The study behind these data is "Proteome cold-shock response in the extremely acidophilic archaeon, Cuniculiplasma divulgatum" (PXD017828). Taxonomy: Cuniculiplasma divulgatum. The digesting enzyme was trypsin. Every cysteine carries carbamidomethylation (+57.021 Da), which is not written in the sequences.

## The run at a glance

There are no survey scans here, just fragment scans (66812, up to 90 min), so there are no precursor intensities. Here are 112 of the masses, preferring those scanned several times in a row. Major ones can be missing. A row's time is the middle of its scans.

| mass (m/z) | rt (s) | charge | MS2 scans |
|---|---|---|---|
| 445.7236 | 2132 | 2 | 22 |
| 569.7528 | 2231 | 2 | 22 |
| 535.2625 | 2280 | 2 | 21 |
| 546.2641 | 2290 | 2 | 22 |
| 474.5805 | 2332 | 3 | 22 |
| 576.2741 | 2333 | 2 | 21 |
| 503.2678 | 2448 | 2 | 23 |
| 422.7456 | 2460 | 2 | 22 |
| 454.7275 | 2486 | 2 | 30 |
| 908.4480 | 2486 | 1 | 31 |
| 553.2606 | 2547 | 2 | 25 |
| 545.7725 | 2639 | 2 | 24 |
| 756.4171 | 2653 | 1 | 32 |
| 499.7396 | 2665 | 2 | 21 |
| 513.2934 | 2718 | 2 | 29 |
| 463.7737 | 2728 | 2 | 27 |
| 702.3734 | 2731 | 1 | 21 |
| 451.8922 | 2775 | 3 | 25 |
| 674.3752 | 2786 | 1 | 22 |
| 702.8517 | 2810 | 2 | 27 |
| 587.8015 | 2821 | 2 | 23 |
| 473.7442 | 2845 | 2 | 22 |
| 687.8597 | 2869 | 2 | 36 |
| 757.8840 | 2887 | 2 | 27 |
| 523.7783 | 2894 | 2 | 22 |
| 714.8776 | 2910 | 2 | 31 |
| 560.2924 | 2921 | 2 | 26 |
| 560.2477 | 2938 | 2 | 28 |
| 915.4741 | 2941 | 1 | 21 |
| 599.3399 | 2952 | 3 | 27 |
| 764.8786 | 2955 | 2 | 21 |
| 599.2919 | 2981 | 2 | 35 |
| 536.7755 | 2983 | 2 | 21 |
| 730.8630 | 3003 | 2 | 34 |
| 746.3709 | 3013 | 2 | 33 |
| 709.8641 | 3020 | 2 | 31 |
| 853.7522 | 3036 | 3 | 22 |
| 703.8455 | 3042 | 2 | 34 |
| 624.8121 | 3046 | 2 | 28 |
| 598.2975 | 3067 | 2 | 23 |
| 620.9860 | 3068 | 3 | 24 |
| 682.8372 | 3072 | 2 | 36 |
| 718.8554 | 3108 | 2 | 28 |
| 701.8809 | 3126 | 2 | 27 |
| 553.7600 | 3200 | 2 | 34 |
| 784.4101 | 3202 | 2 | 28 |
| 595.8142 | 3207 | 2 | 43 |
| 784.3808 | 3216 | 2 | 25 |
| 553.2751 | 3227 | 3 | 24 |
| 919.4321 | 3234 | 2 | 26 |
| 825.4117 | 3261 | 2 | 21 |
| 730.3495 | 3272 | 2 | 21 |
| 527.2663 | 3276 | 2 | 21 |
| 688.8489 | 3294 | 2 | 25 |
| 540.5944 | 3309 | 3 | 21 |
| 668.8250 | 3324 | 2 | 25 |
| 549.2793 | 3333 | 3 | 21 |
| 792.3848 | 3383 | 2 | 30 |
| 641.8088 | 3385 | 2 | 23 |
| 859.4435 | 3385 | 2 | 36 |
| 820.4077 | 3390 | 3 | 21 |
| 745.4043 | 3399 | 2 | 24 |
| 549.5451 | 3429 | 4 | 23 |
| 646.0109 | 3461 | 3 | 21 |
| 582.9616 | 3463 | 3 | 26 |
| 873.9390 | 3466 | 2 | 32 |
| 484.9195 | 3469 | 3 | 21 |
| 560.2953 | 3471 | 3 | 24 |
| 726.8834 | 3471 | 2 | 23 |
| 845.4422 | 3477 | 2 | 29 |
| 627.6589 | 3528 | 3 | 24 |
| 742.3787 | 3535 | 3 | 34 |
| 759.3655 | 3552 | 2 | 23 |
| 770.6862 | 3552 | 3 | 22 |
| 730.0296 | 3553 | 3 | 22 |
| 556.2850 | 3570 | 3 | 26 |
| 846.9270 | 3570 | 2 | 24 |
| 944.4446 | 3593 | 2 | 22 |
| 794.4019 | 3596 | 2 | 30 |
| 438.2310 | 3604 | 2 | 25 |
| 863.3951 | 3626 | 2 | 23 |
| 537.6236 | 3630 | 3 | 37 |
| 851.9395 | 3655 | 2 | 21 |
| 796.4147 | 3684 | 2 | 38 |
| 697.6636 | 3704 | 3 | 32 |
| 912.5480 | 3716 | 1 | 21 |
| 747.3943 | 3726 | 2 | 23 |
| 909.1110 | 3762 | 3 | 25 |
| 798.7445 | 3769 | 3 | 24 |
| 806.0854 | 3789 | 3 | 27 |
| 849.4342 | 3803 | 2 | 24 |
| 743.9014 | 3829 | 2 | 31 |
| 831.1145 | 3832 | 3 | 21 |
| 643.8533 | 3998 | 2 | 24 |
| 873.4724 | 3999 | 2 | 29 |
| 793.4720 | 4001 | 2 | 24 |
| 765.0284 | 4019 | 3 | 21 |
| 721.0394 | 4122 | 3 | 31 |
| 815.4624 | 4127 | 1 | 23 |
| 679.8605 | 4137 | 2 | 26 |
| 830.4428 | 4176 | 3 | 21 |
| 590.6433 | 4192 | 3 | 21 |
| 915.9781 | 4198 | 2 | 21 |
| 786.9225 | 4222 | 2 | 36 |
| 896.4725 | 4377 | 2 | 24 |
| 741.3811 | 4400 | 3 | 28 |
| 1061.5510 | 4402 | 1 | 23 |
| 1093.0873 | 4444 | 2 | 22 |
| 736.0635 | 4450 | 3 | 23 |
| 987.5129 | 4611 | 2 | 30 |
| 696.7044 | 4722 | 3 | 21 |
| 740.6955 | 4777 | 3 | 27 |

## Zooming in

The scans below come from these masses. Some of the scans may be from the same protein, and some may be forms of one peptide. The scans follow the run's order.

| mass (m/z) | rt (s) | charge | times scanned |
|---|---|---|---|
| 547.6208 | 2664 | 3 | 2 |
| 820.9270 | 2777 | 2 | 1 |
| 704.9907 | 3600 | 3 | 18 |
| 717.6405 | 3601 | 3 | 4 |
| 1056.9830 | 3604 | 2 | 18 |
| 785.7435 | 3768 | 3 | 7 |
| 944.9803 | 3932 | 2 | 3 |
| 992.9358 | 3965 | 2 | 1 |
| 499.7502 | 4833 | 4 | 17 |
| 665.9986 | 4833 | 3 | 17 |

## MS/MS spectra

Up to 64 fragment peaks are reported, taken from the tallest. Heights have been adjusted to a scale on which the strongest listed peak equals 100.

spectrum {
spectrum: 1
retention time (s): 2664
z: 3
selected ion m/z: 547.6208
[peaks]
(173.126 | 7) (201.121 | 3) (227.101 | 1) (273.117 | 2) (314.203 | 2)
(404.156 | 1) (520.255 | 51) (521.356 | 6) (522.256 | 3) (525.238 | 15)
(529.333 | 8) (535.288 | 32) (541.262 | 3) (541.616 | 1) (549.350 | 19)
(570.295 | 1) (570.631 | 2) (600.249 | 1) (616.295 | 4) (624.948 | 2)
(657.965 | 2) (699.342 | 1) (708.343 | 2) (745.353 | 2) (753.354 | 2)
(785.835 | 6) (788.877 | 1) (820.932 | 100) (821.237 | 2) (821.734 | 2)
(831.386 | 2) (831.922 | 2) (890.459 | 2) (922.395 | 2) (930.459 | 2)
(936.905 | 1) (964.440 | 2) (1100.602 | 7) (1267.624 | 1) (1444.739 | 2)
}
Fragment ions: b5 541.262; parent-H2O+++ 541.616; parent++ 820.932; y8 890.459; y10 1100.602; b12 1267.624; y13 1444.739
Top hit: PVTNEPIGTTEQNLK, probability 55%

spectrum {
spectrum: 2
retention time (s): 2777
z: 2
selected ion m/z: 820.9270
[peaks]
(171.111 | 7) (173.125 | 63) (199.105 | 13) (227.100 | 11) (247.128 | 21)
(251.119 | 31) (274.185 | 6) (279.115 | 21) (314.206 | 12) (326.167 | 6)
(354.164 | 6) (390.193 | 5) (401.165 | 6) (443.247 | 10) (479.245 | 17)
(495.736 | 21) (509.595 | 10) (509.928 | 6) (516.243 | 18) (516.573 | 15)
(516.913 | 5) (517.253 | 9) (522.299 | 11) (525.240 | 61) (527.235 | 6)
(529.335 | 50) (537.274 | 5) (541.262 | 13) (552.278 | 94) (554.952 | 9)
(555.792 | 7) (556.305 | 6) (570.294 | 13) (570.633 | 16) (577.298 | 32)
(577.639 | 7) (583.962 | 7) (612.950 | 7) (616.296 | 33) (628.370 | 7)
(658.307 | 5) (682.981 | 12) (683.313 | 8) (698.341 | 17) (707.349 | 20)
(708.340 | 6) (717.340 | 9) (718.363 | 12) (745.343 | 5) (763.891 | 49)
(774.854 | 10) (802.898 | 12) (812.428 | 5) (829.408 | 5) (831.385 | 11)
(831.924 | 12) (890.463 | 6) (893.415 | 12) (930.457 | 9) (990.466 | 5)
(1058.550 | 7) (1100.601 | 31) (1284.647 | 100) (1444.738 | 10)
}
Fragment ions: b5 541.262; y14-NH3++ 763.891; parent-NH3++ 812.428; y8 890.463; y10 1100.601; y13 1444.738
Top hit: PVTNEPIGTTEQNLK, probability 25%

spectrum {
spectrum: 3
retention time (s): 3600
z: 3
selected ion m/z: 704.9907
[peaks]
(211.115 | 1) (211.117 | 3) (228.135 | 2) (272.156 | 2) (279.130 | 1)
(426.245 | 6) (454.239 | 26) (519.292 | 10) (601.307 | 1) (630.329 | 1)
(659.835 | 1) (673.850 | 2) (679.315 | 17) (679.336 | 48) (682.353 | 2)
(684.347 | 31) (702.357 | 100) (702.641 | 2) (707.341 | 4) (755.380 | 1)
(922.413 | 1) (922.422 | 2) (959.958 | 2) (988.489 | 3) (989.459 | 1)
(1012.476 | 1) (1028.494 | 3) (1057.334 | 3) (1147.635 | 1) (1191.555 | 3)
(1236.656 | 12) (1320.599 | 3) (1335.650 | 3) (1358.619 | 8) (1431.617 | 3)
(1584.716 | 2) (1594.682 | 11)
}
Fragment ions: b3 272.156; y5 519.292; y6 682.353; b9 922.413; y9 1028.494; y10 1191.555; y11 1320.599; b13 1431.617; y13 1584.716; b14 1594.682
Top hit: SAIAGETYEYSQMYPGFAK, probability 90%

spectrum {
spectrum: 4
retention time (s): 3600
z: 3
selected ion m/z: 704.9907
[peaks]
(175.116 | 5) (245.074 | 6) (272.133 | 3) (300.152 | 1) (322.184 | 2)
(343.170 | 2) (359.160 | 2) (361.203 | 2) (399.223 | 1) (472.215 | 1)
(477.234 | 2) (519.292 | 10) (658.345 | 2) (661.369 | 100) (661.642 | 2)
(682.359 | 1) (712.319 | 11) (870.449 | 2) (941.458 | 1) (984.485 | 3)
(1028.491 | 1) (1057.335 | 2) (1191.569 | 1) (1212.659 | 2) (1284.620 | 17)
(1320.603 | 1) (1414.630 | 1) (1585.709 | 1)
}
Same precursor as scan 3 and at about the same time. The peaks in common include that scan's y5, y6, y9, y10 and y11.
Fragment ions: y5 519.292; y6 682.359; y8 941.458; y9 1028.491; y10 1191.569; y11 1320.603
Top hit: SAIAGETYEYSQMYPGFAK, probability 90%

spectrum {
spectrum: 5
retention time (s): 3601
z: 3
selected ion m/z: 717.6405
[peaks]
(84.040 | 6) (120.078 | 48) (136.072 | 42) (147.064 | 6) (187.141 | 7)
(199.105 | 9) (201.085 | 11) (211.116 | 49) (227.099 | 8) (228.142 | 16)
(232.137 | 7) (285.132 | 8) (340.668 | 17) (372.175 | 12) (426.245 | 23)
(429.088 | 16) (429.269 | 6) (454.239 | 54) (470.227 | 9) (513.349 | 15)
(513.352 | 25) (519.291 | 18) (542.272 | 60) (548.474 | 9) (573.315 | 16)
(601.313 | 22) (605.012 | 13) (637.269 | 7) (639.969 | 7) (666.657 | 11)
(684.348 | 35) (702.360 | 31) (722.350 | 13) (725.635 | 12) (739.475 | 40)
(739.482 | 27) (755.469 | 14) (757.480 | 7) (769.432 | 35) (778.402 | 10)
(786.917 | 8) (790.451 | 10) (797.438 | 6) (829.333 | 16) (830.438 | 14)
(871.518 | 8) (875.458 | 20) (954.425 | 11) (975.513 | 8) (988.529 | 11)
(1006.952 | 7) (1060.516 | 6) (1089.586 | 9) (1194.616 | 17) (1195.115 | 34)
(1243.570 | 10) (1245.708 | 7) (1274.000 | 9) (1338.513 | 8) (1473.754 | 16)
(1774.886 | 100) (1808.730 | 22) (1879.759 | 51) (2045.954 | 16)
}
Fragment ions: nothing assigned
Top hit: no peptide assigned

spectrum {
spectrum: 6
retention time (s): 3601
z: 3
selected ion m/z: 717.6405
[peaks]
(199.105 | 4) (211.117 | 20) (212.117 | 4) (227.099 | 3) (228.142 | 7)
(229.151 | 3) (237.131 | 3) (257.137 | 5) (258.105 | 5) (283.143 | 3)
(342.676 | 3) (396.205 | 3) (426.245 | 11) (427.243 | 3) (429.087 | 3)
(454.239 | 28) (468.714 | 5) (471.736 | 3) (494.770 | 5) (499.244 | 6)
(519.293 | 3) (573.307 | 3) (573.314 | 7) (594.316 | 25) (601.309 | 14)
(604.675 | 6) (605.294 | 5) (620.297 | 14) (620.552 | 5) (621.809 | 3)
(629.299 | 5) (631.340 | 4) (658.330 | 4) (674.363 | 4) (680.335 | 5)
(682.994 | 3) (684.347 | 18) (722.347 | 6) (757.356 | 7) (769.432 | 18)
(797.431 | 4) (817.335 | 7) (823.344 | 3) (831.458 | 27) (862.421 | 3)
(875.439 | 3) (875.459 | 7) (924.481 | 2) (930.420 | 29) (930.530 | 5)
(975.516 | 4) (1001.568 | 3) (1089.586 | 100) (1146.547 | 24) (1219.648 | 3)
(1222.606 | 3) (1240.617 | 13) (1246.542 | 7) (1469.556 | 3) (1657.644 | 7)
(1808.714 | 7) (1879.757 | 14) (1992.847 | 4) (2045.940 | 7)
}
Fragment ions: y5 519.293; b13 1469.556; y15 1808.714; y16 1879.757; y17 1992.847
Top hit: SAIAGETYEYSQMYPGFAK and a potassium ion in place of a proton (+37.956 Da), position not fixed by the fragments, probability 40%

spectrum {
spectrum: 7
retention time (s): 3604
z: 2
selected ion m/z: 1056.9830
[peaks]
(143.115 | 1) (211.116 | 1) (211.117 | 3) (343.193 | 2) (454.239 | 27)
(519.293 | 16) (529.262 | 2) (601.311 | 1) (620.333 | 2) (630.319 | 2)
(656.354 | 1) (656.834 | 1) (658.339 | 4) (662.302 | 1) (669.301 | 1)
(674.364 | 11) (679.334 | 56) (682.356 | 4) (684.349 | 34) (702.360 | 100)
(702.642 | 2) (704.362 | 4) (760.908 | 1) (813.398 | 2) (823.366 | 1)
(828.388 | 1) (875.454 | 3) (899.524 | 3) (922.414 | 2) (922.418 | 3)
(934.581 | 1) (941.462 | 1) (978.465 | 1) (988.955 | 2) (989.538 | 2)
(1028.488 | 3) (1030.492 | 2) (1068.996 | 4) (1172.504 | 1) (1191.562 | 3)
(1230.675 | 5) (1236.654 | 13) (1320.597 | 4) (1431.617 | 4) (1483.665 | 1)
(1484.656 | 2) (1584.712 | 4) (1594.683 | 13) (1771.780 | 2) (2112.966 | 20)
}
Same neutral mass as scan 3, in a different charge state and at about the same time. Recurring here: scan 3's b13, b14, y5, y6, y9, y10, y11 and y13.
Fragment ions: b4 343.193; y5 519.293; b6 529.262; b7 630.319; y6 682.356; y7 813.398; b9 922.414; y8 941.462; y9 1028.488; b11 1172.504; y10 1191.562; y11 1320.597; b13 1431.617; y12 1483.665; y12 M+1 1484.656; y13 1584.712; b14 1594.683; parent 2112.966
Top hit: SAIAGETYEYSQMYPGFAK, probability 99%

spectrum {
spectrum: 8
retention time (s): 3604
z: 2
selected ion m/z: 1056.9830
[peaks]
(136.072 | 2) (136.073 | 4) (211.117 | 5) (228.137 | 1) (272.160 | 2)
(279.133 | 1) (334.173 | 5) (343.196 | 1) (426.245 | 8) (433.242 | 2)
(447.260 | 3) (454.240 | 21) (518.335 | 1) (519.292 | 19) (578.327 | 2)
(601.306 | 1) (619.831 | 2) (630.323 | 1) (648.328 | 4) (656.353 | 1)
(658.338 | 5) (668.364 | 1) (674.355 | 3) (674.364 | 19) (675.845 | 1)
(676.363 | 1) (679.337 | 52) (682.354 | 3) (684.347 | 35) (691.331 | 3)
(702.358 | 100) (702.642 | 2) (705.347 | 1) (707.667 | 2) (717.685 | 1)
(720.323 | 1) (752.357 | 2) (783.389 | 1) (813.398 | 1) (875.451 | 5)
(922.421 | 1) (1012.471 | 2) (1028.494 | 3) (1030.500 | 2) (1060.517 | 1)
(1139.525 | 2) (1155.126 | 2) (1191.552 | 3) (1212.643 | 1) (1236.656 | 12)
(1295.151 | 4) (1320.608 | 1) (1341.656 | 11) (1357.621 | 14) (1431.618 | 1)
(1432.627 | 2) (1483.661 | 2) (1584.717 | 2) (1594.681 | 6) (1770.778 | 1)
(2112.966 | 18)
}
Same precursor as scan 7 and at about the same time. Shared peaks include scan 7's y5, y6, y7, y9, y10, y11, y12 and y13.
Fragment ions: Imm-Y 136.073; b3 272.160; b4 343.196; y5 519.292; y6 682.354; y7 813.398; b9 922.421; y9 1028.494; y10 1191.552; y11 1320.608; b13 1431.618; b13 M+1 1432.627; y12 1483.661; y13 1584.717; b14 1594.681; y15 1770.778; parent 2112.966
Top hit: SAIAGETYEYSQMYPGFAK, probability 90%

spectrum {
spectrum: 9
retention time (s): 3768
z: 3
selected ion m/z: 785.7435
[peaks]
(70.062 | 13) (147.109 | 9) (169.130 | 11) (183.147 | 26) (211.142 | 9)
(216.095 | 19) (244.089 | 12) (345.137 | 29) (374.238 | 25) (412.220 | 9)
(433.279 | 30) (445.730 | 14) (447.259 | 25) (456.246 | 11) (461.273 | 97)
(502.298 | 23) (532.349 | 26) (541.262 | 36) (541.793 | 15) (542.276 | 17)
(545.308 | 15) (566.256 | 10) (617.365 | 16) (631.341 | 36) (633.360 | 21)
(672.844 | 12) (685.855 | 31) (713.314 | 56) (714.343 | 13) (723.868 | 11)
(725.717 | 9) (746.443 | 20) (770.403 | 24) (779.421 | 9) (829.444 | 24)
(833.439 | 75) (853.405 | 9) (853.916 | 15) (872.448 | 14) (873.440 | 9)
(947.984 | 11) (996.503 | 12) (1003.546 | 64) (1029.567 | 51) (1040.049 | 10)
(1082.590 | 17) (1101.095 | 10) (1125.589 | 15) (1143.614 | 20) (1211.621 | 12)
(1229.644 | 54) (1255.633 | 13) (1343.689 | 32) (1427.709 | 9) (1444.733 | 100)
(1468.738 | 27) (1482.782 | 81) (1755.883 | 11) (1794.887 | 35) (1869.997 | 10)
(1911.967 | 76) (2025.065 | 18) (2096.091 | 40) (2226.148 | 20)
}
Fragment ions: nothing assigned
Top hit: unknown

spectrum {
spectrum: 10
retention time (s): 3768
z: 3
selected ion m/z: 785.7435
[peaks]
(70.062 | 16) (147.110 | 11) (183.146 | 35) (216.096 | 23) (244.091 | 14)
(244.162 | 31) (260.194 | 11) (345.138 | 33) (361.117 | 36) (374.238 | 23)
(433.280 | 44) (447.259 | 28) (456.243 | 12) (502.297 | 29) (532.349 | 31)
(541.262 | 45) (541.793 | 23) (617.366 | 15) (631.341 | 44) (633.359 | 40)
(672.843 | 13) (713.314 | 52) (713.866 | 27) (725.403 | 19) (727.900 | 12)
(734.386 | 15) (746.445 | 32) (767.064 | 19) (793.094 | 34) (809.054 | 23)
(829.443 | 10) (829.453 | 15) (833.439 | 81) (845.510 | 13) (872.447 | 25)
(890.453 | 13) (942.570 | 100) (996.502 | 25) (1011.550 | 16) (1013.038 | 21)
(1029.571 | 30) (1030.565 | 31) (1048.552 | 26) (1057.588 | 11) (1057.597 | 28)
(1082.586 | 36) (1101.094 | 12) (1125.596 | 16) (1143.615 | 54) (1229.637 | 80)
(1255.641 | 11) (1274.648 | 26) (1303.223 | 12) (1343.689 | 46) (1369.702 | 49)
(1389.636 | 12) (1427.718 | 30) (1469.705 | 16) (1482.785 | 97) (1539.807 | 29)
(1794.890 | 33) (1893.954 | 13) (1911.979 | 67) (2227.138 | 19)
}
Fragment ions: y2 260.194; y3 374.238; y4 502.297; y10-H2O++ 541.793; b6 617.366; y5 631.341; b8 829.443; y7 833.439; y8-H2O 872.447; y8 890.453; b10-H2O 1011.550; b10 1029.571; y10-H2O 1082.586; y11 1229.637; b12 1255.641; y13 1427.718
Top hit: YLALVGDPVTN(-17.03)EPIGTTEQNLK, probability 70%

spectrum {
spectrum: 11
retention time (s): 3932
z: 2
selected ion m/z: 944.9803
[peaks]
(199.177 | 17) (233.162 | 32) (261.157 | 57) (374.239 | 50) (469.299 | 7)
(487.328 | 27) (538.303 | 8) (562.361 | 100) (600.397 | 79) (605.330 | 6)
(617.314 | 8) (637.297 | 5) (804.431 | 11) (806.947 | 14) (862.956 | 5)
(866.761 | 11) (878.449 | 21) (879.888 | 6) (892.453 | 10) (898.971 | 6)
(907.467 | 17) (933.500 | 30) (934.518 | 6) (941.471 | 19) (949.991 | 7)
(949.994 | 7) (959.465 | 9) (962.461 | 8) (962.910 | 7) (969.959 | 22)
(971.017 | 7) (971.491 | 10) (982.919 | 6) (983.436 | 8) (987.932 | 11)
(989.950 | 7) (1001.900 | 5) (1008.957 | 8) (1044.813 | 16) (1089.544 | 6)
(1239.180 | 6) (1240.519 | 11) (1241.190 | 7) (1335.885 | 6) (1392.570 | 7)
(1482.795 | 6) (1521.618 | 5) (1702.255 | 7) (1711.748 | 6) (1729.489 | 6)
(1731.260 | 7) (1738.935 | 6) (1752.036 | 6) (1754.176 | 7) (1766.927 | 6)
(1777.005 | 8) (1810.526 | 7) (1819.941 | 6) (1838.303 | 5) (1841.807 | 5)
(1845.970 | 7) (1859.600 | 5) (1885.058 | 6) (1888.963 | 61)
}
Fragment ions: y6 617.314; b14 1482.795; parent 1888.963
Top hit: YLALVGDPVTNEPIGTTE, probability 60%

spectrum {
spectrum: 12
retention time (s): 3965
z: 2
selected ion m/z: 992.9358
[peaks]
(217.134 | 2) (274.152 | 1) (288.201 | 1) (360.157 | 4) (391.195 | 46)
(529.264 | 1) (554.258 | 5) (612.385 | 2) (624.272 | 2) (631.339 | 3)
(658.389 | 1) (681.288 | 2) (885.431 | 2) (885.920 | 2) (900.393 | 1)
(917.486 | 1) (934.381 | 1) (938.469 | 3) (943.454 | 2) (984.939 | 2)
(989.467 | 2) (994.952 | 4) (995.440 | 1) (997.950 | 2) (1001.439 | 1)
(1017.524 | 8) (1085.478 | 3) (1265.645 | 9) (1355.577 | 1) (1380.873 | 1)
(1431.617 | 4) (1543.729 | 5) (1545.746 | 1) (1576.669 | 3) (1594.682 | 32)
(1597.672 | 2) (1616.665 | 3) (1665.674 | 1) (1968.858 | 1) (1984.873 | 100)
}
Relative to scan 3, the neutral mass is about 128.09 Da lighter. The peaks in common include that scan's b13 and b14. Moved by the same mass: scan 3's y5 to 391.195 (y4 here), y6 to 554.258 (y5 here), y9 to 900.393 (y8 here).
Fragment ions: y4 391.195; b6 529.264; y5 554.258; y8 900.393; b10 1085.478; y11 1355.577; b13 1431.617; b14-H2O 1576.669; b14 1594.682; parent 1984.873
Top hit: SAIAGETYEYSQMYPGFA, probability 90%

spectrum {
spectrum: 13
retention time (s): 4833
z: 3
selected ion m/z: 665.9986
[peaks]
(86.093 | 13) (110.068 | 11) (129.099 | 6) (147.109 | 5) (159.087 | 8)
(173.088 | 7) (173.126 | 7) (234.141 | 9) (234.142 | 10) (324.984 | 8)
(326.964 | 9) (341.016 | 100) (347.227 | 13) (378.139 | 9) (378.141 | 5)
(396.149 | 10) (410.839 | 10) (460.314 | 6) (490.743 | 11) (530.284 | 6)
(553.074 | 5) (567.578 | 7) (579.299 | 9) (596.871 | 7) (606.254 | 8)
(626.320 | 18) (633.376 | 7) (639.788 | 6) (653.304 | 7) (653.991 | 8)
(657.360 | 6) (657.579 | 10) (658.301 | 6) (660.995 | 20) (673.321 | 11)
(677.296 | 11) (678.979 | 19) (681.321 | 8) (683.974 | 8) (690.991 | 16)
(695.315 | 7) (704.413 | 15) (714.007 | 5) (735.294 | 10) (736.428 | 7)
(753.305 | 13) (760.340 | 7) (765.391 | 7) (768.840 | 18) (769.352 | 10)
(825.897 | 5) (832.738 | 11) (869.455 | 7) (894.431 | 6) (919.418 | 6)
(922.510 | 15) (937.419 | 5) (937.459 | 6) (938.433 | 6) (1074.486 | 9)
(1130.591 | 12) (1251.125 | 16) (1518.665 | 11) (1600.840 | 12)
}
Fragment ions: y2 234.142; y3 347.227; b3-H2O 378.141; b3 396.149; y4 460.314; y8++ 530.284; b5-H2O 606.254; b11-H2O++ 695.315; b6-H2O 735.294; y6 736.428; b6 753.305; b12++ 768.840; y14++ 869.455; b8-H2O 919.418; y7 922.510; b8 937.419; b9 1074.486; y9 1130.591; b12-H2O 1518.665; y13 1600.840
Top hit: EEHLDEIAHWFEILSK, probability 99%

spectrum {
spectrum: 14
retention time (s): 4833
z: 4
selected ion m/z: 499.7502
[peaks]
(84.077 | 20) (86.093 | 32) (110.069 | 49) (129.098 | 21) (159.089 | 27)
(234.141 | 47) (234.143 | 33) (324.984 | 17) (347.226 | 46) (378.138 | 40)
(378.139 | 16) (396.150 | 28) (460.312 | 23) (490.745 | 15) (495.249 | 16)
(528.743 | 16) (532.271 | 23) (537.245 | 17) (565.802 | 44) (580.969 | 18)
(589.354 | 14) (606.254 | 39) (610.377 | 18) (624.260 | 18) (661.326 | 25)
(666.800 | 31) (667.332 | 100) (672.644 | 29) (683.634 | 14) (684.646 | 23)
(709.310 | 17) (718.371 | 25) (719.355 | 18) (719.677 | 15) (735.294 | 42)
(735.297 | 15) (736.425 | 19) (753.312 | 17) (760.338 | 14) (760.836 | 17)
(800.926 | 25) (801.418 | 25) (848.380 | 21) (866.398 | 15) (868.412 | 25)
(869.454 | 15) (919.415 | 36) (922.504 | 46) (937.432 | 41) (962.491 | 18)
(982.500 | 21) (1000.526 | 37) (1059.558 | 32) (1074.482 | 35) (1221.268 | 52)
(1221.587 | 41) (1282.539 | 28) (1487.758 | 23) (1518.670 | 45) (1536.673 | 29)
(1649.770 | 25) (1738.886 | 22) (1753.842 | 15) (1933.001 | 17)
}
Same neutral mass as scan 13, at another charge and at about the same time. The peaks in common include that scan's b8, b9, y2, y3, y4, y6, y7 and y14++.
Fragment ions: Imm-H 110.069; Imm-W 159.089; y2 234.143; y3 347.226; b3-H2O 378.139; b3 396.150; y4 460.312; parent-H2O++++ 495.249; b9-H2O++ 528.743; y9++ 565.802; y5 589.354; b5-H2O 606.254; b5 624.260; b6-H2O 735.294; y6 736.425; b6 753.312; y13++ 800.926; b7-H2O 848.380; b7 866.398; y14++ 869.454; b8-H2O 919.415; y7 922.504; b8 937.432; y8 1059.558; b9 1074.482; y12 1487.758; b12-H2O 1518.670; b12 1536.673; b13 1649.770
Top hit: EEHLDEIAHWFEILSK, probability 99%

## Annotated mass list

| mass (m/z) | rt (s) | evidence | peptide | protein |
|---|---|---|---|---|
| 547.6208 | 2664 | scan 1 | PVTNEPIGTTEQNLK (uncertain) | Rubrerythrin (A0A1N5UCG9), if the peptide is right |
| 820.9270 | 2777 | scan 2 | PVTNEPIGTTEQNLK (only a guess) | Rubrerythrin (A0A1N5UCG9), if the peptide is right |
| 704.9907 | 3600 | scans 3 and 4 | SAIAGETYEYSQMYPGFAK | Rubrerythrin (A0A1N5UCG9) |
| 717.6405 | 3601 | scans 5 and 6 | SAIAGETYEYSQMYPGFAK, carrying a potassium ion in place of a proton (+37.956 Da) at an undetermined site (only a guess) | Rubrerythrin (A0A1N5UCG9), if the peptide is right |
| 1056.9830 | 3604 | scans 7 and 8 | SAIAGETYEYSQMYPGFAK | Rubrerythrin (A0A1N5UCG9) |
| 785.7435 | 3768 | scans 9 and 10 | YLALVGDPVTN(-17.03)EPIGTTEQNLK (uncertain) | Rubrerythrin (A0A1N5UCG9), if the peptide is right |
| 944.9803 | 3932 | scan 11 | YLALVGDPVTNEPIGTTE (uncertain) | Rubrerythrin (A0A1N5UCG9), if the peptide is right |
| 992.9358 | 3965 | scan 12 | SAIAGETYEYSQMYPGFA | Rubrerythrin (A0A1N5UCG9) |
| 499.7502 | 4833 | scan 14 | EEHLDEIAHWFEILSK | Rubrerythrin (A0A1N5UCG9) |
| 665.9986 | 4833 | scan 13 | EEHLDEIAHWFEILSK | Rubrerythrin (A0A1N5UCG9) |

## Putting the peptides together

- Scans 3, 4, 7, 8, 12, 13 and 14: 3 peptides of Rubrerythrin (CPM_0888, A0A1N5UCG9). These scans cover residues 84-102 and 106-121 of its 141 residues. Scans 1, 2, 6, 10 and 11 may belong here too.